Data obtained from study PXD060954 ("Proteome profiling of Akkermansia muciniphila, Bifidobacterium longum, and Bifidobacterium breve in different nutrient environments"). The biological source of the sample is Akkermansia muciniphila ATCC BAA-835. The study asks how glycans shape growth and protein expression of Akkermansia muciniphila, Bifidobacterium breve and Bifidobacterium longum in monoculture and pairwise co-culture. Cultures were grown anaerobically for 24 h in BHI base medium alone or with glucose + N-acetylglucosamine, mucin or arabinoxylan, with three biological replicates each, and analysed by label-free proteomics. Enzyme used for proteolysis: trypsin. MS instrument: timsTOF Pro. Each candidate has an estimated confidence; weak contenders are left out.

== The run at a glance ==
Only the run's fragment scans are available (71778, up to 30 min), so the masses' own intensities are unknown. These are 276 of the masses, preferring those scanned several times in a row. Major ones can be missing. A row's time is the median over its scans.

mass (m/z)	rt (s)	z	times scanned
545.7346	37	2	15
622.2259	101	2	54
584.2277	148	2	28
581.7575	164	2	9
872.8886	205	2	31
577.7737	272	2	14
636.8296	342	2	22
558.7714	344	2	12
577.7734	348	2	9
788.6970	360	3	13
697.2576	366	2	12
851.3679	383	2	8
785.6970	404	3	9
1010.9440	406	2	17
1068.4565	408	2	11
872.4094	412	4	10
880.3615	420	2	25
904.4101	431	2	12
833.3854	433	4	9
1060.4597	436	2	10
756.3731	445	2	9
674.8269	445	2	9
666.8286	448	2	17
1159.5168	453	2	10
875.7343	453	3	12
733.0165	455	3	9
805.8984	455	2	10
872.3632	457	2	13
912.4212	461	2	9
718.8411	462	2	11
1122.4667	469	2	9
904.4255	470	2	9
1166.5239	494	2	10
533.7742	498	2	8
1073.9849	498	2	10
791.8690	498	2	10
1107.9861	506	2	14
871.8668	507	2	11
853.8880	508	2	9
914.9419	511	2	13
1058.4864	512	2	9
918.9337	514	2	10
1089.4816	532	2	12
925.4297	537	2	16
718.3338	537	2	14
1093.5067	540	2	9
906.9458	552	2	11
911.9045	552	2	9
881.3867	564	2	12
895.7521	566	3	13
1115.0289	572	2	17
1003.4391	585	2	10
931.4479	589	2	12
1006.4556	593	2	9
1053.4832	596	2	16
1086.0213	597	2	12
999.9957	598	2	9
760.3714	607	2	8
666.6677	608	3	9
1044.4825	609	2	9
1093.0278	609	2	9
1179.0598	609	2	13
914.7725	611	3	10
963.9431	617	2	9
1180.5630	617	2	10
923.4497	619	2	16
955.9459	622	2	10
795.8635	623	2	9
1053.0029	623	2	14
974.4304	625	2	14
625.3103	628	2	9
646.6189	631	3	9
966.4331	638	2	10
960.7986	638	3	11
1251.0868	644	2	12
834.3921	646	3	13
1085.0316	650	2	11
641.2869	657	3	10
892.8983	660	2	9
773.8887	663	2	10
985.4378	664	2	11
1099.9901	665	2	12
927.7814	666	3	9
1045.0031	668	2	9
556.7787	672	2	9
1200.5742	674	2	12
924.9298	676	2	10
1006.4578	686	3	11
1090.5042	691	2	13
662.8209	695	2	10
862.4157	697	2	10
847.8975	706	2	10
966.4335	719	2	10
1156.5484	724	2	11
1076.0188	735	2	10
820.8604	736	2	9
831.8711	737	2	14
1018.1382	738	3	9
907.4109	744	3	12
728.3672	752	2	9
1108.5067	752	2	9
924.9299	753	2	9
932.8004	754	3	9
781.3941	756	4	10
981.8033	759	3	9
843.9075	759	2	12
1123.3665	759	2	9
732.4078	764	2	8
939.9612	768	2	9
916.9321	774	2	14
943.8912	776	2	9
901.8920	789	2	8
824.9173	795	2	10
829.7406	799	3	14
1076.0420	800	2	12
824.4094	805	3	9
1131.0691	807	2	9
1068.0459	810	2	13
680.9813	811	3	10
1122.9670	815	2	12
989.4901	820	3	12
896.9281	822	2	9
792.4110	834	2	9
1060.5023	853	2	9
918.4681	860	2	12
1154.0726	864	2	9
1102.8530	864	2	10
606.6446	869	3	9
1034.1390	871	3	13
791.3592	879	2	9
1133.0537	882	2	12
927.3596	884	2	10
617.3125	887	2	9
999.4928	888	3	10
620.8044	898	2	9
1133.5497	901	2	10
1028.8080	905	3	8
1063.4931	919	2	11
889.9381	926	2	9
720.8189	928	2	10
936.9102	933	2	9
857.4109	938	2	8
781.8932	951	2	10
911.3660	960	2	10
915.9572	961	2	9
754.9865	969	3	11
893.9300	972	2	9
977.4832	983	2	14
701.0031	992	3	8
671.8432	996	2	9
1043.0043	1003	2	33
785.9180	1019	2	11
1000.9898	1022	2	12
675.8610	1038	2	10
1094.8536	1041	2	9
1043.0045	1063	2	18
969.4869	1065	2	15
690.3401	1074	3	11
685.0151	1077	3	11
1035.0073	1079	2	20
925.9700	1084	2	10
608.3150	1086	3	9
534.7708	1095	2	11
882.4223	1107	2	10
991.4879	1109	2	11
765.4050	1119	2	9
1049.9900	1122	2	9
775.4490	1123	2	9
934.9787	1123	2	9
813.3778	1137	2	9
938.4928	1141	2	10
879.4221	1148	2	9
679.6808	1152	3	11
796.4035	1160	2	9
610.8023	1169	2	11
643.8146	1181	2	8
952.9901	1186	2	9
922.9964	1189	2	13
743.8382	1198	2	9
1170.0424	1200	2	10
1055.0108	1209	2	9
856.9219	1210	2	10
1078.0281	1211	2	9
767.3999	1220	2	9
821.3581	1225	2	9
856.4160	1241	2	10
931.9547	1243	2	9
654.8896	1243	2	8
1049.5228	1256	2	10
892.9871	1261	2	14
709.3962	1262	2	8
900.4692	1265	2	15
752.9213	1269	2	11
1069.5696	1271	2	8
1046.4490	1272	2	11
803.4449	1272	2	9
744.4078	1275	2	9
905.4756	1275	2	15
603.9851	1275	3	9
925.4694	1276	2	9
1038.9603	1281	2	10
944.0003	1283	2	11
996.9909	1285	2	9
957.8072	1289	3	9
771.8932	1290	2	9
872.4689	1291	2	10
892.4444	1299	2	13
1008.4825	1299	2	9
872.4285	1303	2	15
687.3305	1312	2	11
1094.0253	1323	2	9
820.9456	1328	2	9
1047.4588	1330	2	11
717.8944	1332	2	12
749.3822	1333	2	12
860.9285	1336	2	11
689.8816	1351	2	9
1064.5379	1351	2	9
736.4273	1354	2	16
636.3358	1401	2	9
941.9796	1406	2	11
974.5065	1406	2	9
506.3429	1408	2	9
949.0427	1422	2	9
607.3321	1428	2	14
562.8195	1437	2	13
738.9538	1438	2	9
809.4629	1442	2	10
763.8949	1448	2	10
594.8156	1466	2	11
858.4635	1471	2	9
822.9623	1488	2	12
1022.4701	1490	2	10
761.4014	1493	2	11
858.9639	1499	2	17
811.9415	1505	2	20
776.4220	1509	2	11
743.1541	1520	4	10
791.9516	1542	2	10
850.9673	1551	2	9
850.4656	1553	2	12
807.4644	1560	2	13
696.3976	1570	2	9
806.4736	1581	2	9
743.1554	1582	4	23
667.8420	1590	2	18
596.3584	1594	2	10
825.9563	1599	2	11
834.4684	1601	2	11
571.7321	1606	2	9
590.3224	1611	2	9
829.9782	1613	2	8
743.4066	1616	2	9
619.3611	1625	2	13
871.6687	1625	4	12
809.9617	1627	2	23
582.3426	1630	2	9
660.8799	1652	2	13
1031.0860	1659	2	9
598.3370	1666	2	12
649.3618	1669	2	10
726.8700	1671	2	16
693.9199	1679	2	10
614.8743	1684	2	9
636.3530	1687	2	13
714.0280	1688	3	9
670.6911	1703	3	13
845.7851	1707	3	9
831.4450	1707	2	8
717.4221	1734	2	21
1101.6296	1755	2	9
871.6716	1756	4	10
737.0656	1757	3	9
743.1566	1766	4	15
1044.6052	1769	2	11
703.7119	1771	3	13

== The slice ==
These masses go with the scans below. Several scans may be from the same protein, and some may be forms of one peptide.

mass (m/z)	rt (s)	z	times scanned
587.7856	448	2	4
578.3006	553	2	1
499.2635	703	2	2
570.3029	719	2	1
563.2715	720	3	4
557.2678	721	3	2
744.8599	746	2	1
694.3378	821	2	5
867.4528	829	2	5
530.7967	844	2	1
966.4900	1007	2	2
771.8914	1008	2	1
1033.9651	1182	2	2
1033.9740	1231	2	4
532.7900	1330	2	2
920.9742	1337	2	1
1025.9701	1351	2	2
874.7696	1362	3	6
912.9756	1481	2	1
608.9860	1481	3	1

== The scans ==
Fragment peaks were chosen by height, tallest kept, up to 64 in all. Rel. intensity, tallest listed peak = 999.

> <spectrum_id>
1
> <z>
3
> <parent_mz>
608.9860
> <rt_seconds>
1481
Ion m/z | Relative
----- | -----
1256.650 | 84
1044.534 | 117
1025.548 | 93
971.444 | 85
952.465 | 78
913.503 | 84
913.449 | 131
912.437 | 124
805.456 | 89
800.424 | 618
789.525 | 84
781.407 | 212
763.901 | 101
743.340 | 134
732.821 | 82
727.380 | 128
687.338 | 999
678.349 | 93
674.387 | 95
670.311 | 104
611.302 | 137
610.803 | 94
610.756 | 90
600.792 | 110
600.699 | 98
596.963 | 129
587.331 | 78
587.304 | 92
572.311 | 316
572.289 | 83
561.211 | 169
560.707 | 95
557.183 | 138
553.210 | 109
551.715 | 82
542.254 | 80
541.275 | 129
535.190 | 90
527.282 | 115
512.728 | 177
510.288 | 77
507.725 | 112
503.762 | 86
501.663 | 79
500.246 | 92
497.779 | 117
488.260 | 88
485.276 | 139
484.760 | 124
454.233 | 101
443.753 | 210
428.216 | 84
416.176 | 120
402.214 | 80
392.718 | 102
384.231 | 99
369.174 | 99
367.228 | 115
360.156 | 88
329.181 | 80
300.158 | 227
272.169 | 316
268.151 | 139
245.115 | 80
Shortlist:
1. GIEIGPVDMLIDSNVPR: 0.99
Fragment matches: 272.169 [y2], 485.276 [y4], 572.311 [y5], 687.338 [y6], 800.424 [y7], 913.503 [y8], 1044.534 [y9], 678.349 [y12++], 300.158 [b3], 781.407 [b8], 912.437 [b9], 1025.548 [b10], 670.311 [y6-NH3], 360.156 [DML internal], 369.174 [GPVD internal], 416.176 [DSNV internal], 913.449 [b9 isotope]

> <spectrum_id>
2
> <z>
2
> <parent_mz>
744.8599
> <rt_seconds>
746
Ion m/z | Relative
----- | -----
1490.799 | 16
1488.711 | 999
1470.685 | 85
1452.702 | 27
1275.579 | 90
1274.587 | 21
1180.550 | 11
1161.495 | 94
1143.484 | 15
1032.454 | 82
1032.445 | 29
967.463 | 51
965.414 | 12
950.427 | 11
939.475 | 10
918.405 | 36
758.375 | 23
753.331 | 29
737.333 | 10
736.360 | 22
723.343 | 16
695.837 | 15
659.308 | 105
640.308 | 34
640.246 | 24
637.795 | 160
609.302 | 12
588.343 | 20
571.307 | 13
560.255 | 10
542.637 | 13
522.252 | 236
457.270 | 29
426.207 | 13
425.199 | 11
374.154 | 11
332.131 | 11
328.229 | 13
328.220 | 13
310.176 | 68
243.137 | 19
Shortlist:
1. TIIENC[+57.0215]VHPDYK: 0.99
Fragment matches: 310.176 [y2], 425.199 [y3], 522.252 [y4], 659.308 [y5], 758.375 [y6], 918.405 [y7], 1032.454 [y8], 1161.495 [y9], 1274.587 [y10], 637.795 [y10++], 328.220 [b3], 457.270 [b4], 571.307 [b5], 967.463 [b8], 1143.484 [y9-H2O], 950.427 [b8-NH3], 939.475 [a8], 736.360 [precursor-NH3++], 1488.711 [precursor]

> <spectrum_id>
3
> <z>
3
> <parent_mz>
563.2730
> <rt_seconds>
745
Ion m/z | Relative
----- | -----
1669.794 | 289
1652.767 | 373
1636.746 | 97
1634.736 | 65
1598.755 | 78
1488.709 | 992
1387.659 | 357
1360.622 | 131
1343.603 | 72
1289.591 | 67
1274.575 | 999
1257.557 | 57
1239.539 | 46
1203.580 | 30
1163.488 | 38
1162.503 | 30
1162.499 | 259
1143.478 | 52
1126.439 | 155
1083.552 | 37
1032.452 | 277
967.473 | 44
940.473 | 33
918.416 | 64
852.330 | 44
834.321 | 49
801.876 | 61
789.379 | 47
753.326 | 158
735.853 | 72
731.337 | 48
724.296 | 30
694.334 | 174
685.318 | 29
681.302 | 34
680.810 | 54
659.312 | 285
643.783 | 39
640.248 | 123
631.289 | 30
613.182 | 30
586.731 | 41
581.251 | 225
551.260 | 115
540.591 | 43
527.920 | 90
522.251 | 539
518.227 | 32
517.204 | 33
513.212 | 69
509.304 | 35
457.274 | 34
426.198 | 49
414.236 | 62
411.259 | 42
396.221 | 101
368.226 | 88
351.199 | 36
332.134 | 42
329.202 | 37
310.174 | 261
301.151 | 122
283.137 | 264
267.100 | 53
Relative to scan 2, the neutral mass is about 199.09 Da heavier. The peaks in common include that scan's y2, y4, y5, y7, y8 and y10.
Shortlist:
1. AQTIIENC[+57.0215]VHPDYK: 0.99
Fragment matches: 310.174 [y2], 522.251 [y4], 659.312 [y5], 918.416 [y7], 1032.452 [y8], 581.251 [y9++], 1274.575 [y10], 1387.659 [y11], 694.334 [y11++], 1488.709 [y12], 301.151 [b3], 414.236 [b4], 1143.478 [y9-H2O], 1257.557 [y10-NH3], 735.853 [y12-H2O++], 1598.755 [y13-H2O], 283.137 [b3-H2O], 396.221 [b4-H2O], 509.304 [b5-H2O], 1360.622 [b12-H2O], 680.810 [b12-H2O++], 681.302 [b12-NH3++], 517.204 [IENC[+57.0215] internal]

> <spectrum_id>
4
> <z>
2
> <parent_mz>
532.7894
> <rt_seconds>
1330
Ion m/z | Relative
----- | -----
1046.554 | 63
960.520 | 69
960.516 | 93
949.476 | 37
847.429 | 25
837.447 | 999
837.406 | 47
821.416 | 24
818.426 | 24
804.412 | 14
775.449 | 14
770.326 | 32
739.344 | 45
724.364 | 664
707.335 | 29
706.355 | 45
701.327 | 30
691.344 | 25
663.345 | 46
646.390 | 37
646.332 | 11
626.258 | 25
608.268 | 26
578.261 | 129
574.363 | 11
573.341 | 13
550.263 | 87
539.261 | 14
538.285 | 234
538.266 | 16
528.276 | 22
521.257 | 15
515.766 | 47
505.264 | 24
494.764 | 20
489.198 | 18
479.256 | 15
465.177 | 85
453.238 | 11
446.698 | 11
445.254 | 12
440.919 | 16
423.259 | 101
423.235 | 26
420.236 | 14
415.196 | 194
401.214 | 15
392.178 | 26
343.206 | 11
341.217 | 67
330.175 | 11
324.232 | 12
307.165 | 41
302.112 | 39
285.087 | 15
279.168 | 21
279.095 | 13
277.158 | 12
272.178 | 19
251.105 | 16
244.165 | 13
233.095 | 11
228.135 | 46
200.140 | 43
Shortlist:
1. NILWDYLK: 0.99
Fragment matches: 423.259 [y3], 538.285 [y4], 724.364 [y5], 837.447 [y6], 228.135 [b2], 341.217 [b3], 521.257 [y4-NH3], 706.355 [y5-H2O], 707.335 [y5-NH3], 200.140 [a2], 279.095 [DY internal], 302.112 [WD internal], 392.178 [DYL internal], 415.196 [LWD internal], 465.177 [WDY internal], 528.276 [ILWD internal], 578.261 [LWDY internal]

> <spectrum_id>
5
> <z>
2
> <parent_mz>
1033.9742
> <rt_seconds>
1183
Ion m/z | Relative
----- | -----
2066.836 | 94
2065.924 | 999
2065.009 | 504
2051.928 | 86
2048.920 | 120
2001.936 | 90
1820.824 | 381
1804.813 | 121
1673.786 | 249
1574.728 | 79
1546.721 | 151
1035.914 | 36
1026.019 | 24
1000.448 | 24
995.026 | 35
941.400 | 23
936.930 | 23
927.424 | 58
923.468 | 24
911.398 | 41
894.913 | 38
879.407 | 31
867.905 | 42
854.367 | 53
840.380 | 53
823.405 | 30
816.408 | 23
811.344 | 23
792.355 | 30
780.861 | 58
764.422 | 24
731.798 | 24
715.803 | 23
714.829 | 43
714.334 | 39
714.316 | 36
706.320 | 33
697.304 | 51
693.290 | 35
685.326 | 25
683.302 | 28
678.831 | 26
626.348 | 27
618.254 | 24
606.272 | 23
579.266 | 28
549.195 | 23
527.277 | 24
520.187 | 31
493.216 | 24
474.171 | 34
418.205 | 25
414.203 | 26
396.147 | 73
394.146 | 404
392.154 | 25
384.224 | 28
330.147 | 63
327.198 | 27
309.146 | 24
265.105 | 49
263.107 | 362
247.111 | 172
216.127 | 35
Shortlist:
1. VNLIGEHTDYNNGFVM[+15.9949]PM: 0.70
2. VNLIGEHTDYNNGFVMPM[+15.9949]: 0.15
3. VNLIGEHTDYNNGFVMP[+15.9949]M: 0.05
These differ only in where the modification sits.
Fragment matches, taking the likeliest candidate: 247.111 [y2], 394.146 [y3], 493.216 [y4], 697.304 [y6], 811.344 [y7], 927.424 [y16++], 327.198 [b3], 626.348 [b6], 714.334 [b13++], 1574.728 [b14], 1673.786 [b15], 1820.824 [b16], 330.147 [y3-CH4SO], 1546.721 [a14], 392.154 [YNN internal], 418.205 [NGFV internal]

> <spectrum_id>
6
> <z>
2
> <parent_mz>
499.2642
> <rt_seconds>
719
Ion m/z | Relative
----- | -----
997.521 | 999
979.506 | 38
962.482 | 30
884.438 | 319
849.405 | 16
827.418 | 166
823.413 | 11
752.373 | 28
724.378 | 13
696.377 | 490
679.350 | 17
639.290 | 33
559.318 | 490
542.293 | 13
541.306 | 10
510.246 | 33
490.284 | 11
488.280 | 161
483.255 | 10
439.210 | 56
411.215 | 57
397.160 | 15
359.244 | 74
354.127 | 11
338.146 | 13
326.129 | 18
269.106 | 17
Shortlist:
1. LGMHAELAR: 0.99
Fragment matches: 488.280 [y4], 559.318 [y5], 696.377 [y6], 827.418 [y7], 884.438 [y8], 439.210 [b4], 510.246 [b5], 639.290 [b6], 752.373 [b7], 823.413 [b8], 541.306 [y5-H2O], 542.293 [y5-NH3], 679.350 [y6-NH3], 411.215 [a4], 724.378 [a7], 997.521 [precursor], 269.106 [MH internal], 326.129 [GMH internal], 338.146 [HAE internal]

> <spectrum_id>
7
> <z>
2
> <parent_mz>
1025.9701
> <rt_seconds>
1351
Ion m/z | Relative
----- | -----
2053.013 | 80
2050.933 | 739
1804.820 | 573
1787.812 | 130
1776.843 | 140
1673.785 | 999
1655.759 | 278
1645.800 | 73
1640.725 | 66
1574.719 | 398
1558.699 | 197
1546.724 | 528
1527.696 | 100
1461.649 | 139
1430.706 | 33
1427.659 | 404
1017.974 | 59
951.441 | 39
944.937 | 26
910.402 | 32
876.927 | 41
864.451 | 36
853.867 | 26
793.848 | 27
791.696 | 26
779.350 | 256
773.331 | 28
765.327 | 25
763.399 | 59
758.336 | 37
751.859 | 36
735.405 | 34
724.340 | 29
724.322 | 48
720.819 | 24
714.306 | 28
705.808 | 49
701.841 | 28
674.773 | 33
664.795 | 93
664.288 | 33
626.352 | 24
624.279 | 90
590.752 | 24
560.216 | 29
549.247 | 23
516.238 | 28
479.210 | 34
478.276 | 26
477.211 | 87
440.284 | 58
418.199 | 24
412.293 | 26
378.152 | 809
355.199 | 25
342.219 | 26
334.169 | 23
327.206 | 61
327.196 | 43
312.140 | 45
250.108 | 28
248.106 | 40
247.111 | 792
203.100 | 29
Shortlist:
1. VNLIGEHTDYNNGFVMPM: 0.99
Fragment matches: 247.111 [y2], 378.152 [y3], 477.211 [y4], 624.279 [y5], 327.206 [b3], 440.284 [b4], 626.352 [b6], 763.399 [b7], 864.451 [b8], 1427.659 [b13], 1574.719 [b14], 1673.785 [b15], 1804.820 [b16], 951.441 [b17++], 853.867 [y15-H2O++], 910.402 [y16-H2O++], 705.808 [b13-NH3++], 779.350 [b14-NH3++], 1655.759 [b15-H2O], 1787.812 [b16-NH3], 412.293 [a4], 1546.724 [a14], 1645.800 [a15], 2050.933 [precursor]

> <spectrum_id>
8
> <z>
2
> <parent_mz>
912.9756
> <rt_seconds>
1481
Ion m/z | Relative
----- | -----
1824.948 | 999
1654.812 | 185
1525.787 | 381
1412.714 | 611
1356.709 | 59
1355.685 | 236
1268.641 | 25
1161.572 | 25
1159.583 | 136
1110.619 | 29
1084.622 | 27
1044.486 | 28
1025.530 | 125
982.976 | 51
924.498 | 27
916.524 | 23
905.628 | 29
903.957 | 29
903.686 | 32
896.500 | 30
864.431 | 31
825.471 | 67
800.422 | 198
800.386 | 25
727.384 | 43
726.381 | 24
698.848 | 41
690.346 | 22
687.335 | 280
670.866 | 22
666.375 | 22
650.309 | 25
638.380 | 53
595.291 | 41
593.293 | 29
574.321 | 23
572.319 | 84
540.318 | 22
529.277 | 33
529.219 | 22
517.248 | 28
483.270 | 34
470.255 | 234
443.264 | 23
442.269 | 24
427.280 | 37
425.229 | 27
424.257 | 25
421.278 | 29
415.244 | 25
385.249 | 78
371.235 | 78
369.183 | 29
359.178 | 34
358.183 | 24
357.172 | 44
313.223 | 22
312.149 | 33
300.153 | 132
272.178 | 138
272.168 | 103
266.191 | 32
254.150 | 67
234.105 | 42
Same neutral mass as scan 1, in a different charge state and at about the same time. Shared peaks include that scan's b3, b10, y2, y5, y6 and y7.
Shortlist:
1. GIEIGPVDMLIDSNVPR: 0.99
Fragment matches: 272.168 [y2], 371.235 [y3], 572.319 [y5], 687.335 [y6], 800.422 [y7], 1159.583 [y10], 1355.685 [y12], 1412.714 [y13], 1525.787 [y14], 1654.812 [y15], 300.153 [b3], 470.255 [b5], 666.375 [b7], 1025.530 [b10], 638.380 [a7], 903.957 [precursor-H2O++]

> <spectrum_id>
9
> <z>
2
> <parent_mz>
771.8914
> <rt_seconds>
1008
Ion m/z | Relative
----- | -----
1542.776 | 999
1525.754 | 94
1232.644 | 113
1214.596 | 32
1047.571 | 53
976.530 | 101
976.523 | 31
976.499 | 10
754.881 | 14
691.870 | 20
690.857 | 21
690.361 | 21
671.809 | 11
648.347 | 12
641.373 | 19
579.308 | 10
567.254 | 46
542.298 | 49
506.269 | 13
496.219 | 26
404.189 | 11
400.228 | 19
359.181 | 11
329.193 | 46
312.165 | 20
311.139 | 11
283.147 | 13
Shortlist:
1. YFGQAPTHVAAAPGR: 0.99
Fragment matches: 329.193 [y3], 400.228 [y4], 542.298 [y6], 641.373 [y7], 976.530 [y10], 1047.571 [y11], 1232.644 [y13], 690.361 [y14++], 311.139 [b2], 496.219 [b4], 567.254 [b5], 1214.596 [b12], 312.165 [y3-NH3], 579.308 [y12-H2O++], 283.147 [a2], 1542.776 [precursor], 506.269 [PTHVA internal], 690.857 [y14++ isotope]

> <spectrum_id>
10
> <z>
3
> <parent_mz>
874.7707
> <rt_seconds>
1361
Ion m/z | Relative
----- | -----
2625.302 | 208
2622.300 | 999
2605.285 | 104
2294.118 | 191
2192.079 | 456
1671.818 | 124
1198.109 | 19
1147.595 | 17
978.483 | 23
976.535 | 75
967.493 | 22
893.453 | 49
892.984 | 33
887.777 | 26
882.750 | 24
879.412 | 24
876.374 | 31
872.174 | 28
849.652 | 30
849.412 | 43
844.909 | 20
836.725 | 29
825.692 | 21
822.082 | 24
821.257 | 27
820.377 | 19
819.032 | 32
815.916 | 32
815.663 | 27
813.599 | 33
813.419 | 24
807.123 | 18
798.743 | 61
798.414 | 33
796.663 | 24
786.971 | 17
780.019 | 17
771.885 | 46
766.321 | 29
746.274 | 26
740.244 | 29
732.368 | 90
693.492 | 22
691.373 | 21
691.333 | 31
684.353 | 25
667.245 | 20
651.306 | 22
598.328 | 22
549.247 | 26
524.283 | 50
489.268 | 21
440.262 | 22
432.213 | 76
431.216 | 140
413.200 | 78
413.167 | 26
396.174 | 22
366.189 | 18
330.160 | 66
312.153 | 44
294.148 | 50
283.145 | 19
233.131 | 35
Shortlist:
1. ETVTPYFIEYFGQAPTHVAAAPGR: 0.90
Fragment matches: 976.535 [y10], 524.283 [y11++], 771.885 [y15++], 1671.818 [y16], 2192.079 [y20], 330.160 [b3], 431.216 [b4], 691.333 [b6], 2294.118 [b21], 312.153 [b3-H2O], 413.200 [b4-H2O], 820.377 [b7-H2O], 2622.300 [precursor]

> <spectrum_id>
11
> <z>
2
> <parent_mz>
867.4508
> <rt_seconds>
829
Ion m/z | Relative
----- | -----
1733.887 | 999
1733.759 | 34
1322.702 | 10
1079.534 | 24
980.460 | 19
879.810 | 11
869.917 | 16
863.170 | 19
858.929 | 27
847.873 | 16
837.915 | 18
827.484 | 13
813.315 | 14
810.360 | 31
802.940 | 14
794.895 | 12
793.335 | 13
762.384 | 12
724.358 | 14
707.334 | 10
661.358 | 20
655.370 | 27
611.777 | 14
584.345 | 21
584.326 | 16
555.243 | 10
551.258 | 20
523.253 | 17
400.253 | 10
Shortlist:
1. ALDNHC[+57.0215]VVAVAPSPVGK: 0.90
Fragment matches: 400.253 [y4], 584.345 [y6], 655.370 [y7], 551.258 [b5], 810.360 [b7], 980.460 [b9], 1079.534 [b10], 793.335 [b7-NH3], 858.929 [precursor-NH3++]

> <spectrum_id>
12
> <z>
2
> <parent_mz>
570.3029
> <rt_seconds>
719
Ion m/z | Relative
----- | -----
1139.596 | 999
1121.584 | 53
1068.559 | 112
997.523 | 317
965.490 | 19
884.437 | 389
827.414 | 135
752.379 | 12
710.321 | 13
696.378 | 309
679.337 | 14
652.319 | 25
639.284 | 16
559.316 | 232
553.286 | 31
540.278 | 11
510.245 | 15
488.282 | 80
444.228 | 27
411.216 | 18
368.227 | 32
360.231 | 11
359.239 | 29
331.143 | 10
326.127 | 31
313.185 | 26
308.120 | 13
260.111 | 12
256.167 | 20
Against scan 6, this peptide measures about 142.08 Da heavier. Shared peaks include that scan's y4, y5, y6, y7 and y8. Moved by the same mass: scan 6's b5 to 652.319 (b7 here), b8 to 965.490 (b10 here).
Shortlist:
1. AALGMHAELAR: 0.99
Fragment matches: 359.239 [y3], 488.282 [y4], 559.316 [y5], 696.378 [y6], 827.414 [y7], 884.437 [y8], 997.523 [y9], 1068.559 [y10], 256.167 [b3], 313.185 [b4], 444.228 [b5], 652.319 [b7], 965.490 [b10], 1139.596 [precursor], 326.127 [GMH internal]

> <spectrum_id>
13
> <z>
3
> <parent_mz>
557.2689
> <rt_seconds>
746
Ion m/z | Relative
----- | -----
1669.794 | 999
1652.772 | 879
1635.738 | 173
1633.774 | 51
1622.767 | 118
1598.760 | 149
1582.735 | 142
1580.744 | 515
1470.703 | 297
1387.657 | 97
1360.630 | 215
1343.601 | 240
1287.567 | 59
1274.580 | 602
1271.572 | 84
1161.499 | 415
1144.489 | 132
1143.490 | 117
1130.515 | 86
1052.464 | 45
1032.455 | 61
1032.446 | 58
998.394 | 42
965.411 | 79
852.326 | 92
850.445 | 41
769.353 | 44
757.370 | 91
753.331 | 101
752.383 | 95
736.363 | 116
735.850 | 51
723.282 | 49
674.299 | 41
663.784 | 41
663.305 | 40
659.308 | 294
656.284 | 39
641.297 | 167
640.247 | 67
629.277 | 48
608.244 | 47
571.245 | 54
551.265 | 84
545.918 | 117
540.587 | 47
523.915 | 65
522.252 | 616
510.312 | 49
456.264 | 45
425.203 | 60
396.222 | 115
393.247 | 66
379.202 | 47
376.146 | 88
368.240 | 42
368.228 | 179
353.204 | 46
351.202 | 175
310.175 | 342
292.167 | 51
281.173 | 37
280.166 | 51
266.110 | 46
Relative to scan 3, this peptide measures about 18.01 Da lighter. The peaks in common include scan 3's y2, y4, y5, y8, y10 and y11. Shifted by that mass: that scan's b4 to 396.222, y12 to 1470.703.
Shortlist:
1. AQT[-18.0106]IIENC[+57.0215]VHPDYK: 0.90
Fragment matches: 310.175 [y2], 425.203 [y3], 522.252 [y4], 659.308 [y5], 1032.455 [y8], 1161.499 [y9], 1274.580 [y10], 1387.657 [y11], 1470.703 [y12], 735.850 [y12++], 1598.760 [y13], 396.222 [b4], 752.383 [b7], 1360.630 [b12], 292.167 [y2-H2O], 641.297 [y5-H2O], 1143.490 [y9-H2O], 629.277 [y10-NH3++], 1580.744 [y13-H2O], 266.110 [b3-NH3], 379.202 [b4-NH3], 1343.601 [b12-NH3], 368.228 [a4], 551.265 [precursor-H2O+++], 1669.794 [precursor], 376.146 [PDY internal], 1144.489 [y9-H2O isotope]

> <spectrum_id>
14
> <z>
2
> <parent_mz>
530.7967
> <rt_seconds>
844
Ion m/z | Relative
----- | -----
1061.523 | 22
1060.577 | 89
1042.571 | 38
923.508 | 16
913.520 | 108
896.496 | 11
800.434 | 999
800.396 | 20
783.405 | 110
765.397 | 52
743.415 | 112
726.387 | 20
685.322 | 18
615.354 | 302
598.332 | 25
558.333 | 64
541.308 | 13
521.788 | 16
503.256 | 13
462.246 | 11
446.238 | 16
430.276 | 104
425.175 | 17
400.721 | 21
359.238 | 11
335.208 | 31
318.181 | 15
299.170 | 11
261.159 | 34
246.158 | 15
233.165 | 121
Shortlist:
1. VQAFANALAR: 0.99
Fragment matches: 359.238 [y3], 430.276 [y4], 615.354 [y6], 299.170 [b3], 446.238 [b4], 598.332 [y6-NH3], 685.322 [b7-NH3], 521.788 [precursor-H2O++]

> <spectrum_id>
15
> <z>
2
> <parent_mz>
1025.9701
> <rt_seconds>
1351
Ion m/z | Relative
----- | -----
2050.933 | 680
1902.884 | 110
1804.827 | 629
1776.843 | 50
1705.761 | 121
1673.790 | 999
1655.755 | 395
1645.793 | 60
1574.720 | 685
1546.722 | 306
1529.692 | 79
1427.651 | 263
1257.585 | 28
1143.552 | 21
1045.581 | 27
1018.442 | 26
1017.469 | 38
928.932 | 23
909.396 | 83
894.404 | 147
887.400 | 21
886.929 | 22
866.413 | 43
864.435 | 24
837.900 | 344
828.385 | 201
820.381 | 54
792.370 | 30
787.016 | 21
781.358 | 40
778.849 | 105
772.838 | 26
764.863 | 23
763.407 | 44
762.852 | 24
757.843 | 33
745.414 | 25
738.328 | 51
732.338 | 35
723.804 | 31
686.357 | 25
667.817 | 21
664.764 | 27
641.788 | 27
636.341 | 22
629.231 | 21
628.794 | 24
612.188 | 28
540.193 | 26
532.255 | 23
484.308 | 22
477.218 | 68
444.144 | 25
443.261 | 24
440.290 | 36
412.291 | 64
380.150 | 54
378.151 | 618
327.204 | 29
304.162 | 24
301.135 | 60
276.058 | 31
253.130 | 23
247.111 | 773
The same precursor as scan 7 and at about the same time. The peaks in common include scan 7's b7, b13, b14, b15, b16, y2, y3 and y4.
Shortlist:
1. VNLIGEHTDYNNGFVMPM: 0.99
Fragment matches: 247.111 [y2], 378.151 [y3], 477.218 [y4], 909.396 [y8], 327.204 [b3], 440.290 [b4], 763.407 [b7], 628.794 [b11++], 1427.651 [b13], 1574.720 [b14], 1673.790 [b15], 1804.827 [b16], 828.385 [b15-H2O++], 894.404 [b16-NH3++], 412.291 [a4], 1546.722 [a14], 1645.793 [a15], 1776.843 [a16], 2050.933 [precursor], 304.162 [GFV internal]

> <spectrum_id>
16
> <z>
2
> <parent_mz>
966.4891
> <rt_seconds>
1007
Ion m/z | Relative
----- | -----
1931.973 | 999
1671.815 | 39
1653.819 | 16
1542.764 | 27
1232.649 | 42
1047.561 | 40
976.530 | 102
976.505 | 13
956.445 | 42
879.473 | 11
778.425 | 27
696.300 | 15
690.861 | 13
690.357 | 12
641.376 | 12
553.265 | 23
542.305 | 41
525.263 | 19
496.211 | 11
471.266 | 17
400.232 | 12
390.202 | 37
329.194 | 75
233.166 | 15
Compared with scan 9, the neutral mass is about 389.20 Da heavier. Recurring here: scan 9's y3, y4, y6, y7, y10, y11, y13 and y14++. Moved by the same mass: that scan's b5 to 956.445 (b8 here).
Shortlist:
1. FIEYFGQAPTHVAAAPGR: 0.99
Fragment matches: 329.194 [y3], 400.232 [y4], 471.266 [y5], 542.305 [y6], 641.376 [y7], 778.425 [y8], 879.473 [y9], 976.530 [y10], 1047.561 [y11], 1232.649 [y13], 690.357 [y14++], 1542.764 [y15], 1671.815 [y16], 390.202 [b3], 553.265 [b4], 956.445 [b8], 1653.819 [y16-H2O], 233.166 [a2], 1931.973 [precursor], 690.861 [y14++ isotope]

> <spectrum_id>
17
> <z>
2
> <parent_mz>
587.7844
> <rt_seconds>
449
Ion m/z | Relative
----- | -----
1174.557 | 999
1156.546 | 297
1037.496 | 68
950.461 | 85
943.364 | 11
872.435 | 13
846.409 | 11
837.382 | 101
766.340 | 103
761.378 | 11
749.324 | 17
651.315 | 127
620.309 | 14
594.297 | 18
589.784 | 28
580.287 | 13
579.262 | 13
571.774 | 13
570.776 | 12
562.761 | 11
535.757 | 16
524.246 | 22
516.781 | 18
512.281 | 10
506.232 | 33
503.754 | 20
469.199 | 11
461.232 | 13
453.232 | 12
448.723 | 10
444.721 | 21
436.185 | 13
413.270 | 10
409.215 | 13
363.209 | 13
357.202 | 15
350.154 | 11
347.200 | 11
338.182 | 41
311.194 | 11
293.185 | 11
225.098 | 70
Shortlist:
1. HSLADGAYGQR: 0.99
Fragment matches: 594.297 [y5], 651.315 [y6], 766.340 [y7], 837.382 [y8], 950.461 [y9], 1037.496 [y10], 225.098 [b2], 338.182 [b3], 409.215 [b4], 524.246 [b5], 749.324 [y7-NH3], 506.232 [b5-H2O], 579.262 [precursor-NH3++], 1174.557 [precursor]

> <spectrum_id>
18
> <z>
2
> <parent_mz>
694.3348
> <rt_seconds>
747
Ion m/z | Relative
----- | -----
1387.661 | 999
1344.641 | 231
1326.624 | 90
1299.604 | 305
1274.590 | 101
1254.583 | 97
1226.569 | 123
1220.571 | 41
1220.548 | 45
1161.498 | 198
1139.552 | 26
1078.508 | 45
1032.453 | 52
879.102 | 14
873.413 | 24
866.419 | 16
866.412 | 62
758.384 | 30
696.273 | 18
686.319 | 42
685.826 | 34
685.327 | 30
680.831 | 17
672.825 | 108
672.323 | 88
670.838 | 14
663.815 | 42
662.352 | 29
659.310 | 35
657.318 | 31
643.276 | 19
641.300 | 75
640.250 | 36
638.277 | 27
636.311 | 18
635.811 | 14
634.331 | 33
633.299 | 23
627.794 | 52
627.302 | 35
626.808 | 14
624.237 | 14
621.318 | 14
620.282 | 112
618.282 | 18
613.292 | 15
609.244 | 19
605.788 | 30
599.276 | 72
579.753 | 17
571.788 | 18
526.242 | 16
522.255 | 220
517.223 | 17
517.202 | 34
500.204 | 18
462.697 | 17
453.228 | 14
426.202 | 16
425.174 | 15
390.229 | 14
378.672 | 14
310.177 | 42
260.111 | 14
Compared with scan 2, this peptide measures about 101.05 Da lighter. Recurring here: that scan's y2, y4, y5, y6, y8, y9 and y10. Moved by the same mass: scan 2's b8 to 866.419 (b7 here).
Shortlist:
1. IIENC[+57.0215]VHPDYK: 0.99
Fragment matches: 310.177 [y2], 522.255 [y4], 659.310 [y5], 758.384 [y6], 1032.453 [y8], 1161.498 [y9], 1274.590 [y10], 866.419 [b7], 1078.508 [b9], 641.300 [y5-H2O], 453.228 [b4-NH3], 685.327 [precursor-H2O++], 685.826 [precursor-NH3++], 1387.661 [precursor]

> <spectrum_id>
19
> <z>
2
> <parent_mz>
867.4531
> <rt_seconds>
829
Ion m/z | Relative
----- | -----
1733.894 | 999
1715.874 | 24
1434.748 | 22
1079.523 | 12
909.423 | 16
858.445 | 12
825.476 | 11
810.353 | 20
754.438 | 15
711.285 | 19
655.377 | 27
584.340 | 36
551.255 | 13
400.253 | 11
The same precursor as scan 11 and at about the same time. Shared peaks include that scan's b5, b7, b10, y4, y6 and y7.
Shortlist:
1. ALDNHC[+57.0215]VVAVAPSPVGK: 0.99
Fragment matches: 400.253 [y4], 584.340 [y6], 655.377 [y7], 754.438 [y8], 825.476 [y9], 1434.748 [y14], 551.255 [b5], 711.285 [b6], 810.353 [b7], 909.423 [b8], 1079.523 [b10], 858.445 [precursor-H2O++], 1733.894 [precursor]

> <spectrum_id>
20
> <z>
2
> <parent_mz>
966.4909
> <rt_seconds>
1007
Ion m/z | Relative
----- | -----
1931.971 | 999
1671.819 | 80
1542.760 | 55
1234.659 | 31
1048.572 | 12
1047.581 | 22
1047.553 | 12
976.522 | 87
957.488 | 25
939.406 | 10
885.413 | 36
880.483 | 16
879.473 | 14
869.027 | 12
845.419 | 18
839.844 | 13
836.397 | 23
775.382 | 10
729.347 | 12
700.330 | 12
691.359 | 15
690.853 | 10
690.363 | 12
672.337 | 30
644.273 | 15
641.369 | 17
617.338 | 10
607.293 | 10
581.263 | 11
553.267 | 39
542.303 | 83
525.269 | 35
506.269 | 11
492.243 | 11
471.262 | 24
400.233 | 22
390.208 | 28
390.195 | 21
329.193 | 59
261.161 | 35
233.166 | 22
The same precursor as scan 16 and at about the same time. The peaks in common include scan 16's y6, y7, y9, y10, y11, y14++, y15 and y16.
Shortlist:
1. FIEYFGQAPTHVAAAPGR: 0.99
Fragment matches: 329.193 [y3], 400.233 [y4], 471.262 [y5], 542.303 [y6], 641.369 [y7], 879.473 [y9], 976.522 [y10], 1047.581 [y11], 690.363 [y14++], 1542.760 [y15], 1671.819 [y16], 261.161 [b2], 390.208 [b3], 553.267 [b4], 700.330 [b5], 885.413 [b7], 525.269 [y6-NH3], 939.406 [b8-NH3], 233.166 [a2], 672.337 [a5], 957.488 [precursor-H2O++], 1931.971 [precursor], 506.269 [PTHVA internal]

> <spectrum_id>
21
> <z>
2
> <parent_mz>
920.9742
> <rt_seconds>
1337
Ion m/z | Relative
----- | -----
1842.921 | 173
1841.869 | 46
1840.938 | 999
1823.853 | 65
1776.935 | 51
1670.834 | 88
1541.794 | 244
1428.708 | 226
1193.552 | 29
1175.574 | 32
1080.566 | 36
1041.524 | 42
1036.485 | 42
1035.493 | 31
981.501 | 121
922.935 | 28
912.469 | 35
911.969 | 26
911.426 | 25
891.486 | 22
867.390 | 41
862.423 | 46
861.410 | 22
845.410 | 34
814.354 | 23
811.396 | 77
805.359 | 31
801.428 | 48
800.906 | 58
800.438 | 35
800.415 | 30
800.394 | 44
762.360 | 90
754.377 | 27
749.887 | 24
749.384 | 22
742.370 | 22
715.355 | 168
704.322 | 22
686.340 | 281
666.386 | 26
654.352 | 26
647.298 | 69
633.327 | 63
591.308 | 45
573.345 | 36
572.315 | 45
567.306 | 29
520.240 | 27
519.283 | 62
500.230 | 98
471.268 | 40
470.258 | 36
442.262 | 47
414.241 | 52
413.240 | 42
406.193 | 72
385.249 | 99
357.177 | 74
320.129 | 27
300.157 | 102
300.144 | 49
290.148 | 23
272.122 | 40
Compared with scan 8, the neutral mass is about 16.00 Da heavier. The peaks in common include that scan's b3, b5, b7, y5 and y7. Shifted by that mass: scan 8's b10 to 1041.524, y10 to 1175.574, y13 to 1428.708, y14 to 1541.794, y15 to 1670.834.
Shortlist:
1. GIEIGPVDM[+15.9949]LIDSNVPR: 0.99
Fragment matches: 572.315 [y5], 800.415 [y7], 1175.574 [y10], 686.340 [y12++], 1428.708 [y13], 1541.794 [y14], 1670.834 [y15], 300.157 [b3], 413.240 [b4], 470.258 [b5], 567.306 [b6], 666.386 [b7], 1041.524 [b10], 654.352 [y12-CH4SO++], 442.262 [a5], 911.969 [precursor-H2O++], 912.469 [precursor-NH3++], 1840.938 [precursor]
Further peaks fit a co-eluting peptide: LEYLNEVGLGYLTSDR (2+), giving 406.193 [b3], 591.308 [y5], 762.360 [b6], 811.396 [y7], 981.501 [y9], 1080.566 [y10]

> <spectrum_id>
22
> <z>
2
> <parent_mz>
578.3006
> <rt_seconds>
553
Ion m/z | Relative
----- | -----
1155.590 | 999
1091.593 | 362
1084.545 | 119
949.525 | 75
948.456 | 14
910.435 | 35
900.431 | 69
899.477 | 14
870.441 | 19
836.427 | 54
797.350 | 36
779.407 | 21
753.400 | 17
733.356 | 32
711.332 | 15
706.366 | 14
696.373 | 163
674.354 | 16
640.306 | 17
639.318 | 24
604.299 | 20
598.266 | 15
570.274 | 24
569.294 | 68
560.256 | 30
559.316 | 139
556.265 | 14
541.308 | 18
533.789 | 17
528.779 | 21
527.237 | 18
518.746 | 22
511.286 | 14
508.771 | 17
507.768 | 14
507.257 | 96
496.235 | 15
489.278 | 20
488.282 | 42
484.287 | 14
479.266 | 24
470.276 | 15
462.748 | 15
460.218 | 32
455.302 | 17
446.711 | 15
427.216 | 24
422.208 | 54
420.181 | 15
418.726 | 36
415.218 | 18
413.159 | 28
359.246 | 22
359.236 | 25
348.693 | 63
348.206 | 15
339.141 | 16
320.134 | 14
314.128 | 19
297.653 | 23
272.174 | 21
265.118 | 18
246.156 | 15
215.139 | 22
Against scan 12, the neutral mass is about 16.00 Da heavier. Recurring here: that scan's y3, y4, y5 and y6. Shifted by that mass: that scan's b5 to 460.218, y8 to 900.431, y10 to 1084.545.
Shortlist:
1. AALGM[+15.9949]HAELAR: 0.99
Fragment matches: 246.156 [y2], 359.236 [y3], 488.282 [y4], 559.316 [y5], 696.373 [y6], 348.693 [y6++], 422.208 [y7++], 900.431 [y8], 507.257 [y9++], 1084.545 [y10], 460.218 [b5], 797.350 [b8], 910.435 [b9], 470.276 [y4-H2O], 541.308 [y5-H2O], 779.407 [y7-CH4SO], 836.427 [y8-CH4SO], 733.356 [b8-CH4SO], 446.711 [b9-H2O++], 569.294 [precursor-H2O++], 1155.590 [precursor], 413.159 [GM[+15.9949]HA internal]

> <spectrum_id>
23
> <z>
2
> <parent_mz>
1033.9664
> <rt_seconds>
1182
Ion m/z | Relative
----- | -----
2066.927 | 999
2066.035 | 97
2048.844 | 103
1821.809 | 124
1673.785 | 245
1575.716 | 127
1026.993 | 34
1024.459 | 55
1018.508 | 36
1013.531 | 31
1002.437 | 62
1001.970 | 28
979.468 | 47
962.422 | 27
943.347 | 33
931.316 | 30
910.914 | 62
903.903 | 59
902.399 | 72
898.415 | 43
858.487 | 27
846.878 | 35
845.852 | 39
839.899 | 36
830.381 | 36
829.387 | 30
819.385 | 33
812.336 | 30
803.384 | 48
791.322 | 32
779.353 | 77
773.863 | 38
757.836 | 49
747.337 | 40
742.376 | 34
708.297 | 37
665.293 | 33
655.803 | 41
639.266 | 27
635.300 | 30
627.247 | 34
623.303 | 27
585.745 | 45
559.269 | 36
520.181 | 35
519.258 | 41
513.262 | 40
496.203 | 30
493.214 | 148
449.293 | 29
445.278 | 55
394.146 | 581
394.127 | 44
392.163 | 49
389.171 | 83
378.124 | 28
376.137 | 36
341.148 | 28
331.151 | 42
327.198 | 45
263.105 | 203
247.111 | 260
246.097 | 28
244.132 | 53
Relative to scan 7, this peptide measures about 15.99 Da heavier. The peaks in common include that scan's b3, b15 and y2. Shifted by that mass: scan 7's y3 to 394.146, y4 to 493.214.
Shortlist:
1. VNLIGEHTDYNNGFVM[+15.9949]PM: 0.65
Fragment matches: 247.111 [y2], 394.146 [y3], 493.214 [y4], 327.198 [b3], 979.468 [b9], 1673.785 [b15], 910.914 [b16++], 376.137 [y3-H2O], 1024.459 [y9-CH4SO], 779.353 [b14-NH3++], 902.399 [b16-NH3++], 1001.970 [precursor-CH4SO++], 2066.927 [precursor]

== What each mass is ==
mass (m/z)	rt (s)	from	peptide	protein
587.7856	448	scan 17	HSLADGAYGQR	Galactokinase (B2UQR6)
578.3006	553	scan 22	AALGM[+15.9949]HAELAR	Succinate CoA transferase (B2UMA1)
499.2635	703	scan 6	LGMHAELAR	Succinate CoA transferase (B2UMA1)
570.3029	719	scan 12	AALGMHAELAR	Succinate CoA transferase (B2UMA1)
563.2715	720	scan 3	AQTIIENC[+57.0215]VHPDYK	Succinate CoA transferase (B2UMA1)
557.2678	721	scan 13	AQT[-18.0106]IIENC[+57.0215]VHPDYK	Succinate CoA transferase (B2UMA1)
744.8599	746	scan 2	TIIENC[+57.0215]VHPDYK	Succinate CoA transferase (B2UMA1)
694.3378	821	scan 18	IIENC[+57.0215]VHPDYK	Succinate CoA transferase (B2UMA1)
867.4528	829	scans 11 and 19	ALDNHC[+57.0215]VVAVAPSPVGK	Galactokinase (B2UQR6)
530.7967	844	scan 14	VQAFANALAR	a variant or close relative of Galactokinase (B2UQR6)
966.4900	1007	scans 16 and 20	FIEYFGQAPTHVAAAPGR	Galactokinase (B2UQR6)
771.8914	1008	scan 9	YFGQAPTHVAAAPGR	Galactokinase (B2UQR6)
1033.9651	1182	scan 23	VNLIGEHTDYNNGFVM[+15.9949]PM (uncertain)	Galactokinase (B2UQR6), if the peptide is right
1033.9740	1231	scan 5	VNLIGEHTDYNNGFVM[+15.9949]PM (site uncertain)	Galactokinase (B2UQR6)
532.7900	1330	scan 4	NILWDYLK	Succinate CoA transferase (B2UMA1)
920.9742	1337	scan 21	GIEIGPVDM[+15.9949]LIDSNVPR	Galactokinase (B2UQR6)
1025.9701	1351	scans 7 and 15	VNLIGEHTDYNNGFVMPM	Galactokinase (B2UQR6)
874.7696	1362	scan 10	ETVTPYFIEYFGQAPTHVAAAPGR	Galactokinase (B2UQR6)
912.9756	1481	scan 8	GIEIGPVDMLIDSNVPR	Galactokinase (B2UQR6)
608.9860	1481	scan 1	GIEIGPVDMLIDSNVPR	Galactokinase (B2UQR6)

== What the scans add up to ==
- Scans 1, 5, 7, 8, 9, 10, 11, 14, 15, 16, 17, 19, 20 and 21: 8 peptides of Galactokinase (Amuc_0969, B2UQR6) or of its close relatives. Scan 23 may belong here too.
- Scans 2, 3, 4, 6, 12, 13, 18 and 22: 6 peptides of Succinate CoA transferase (Amuc_0206, B2UMA1). These scans cover residues 440-461 and 475-485 of its 498 residues.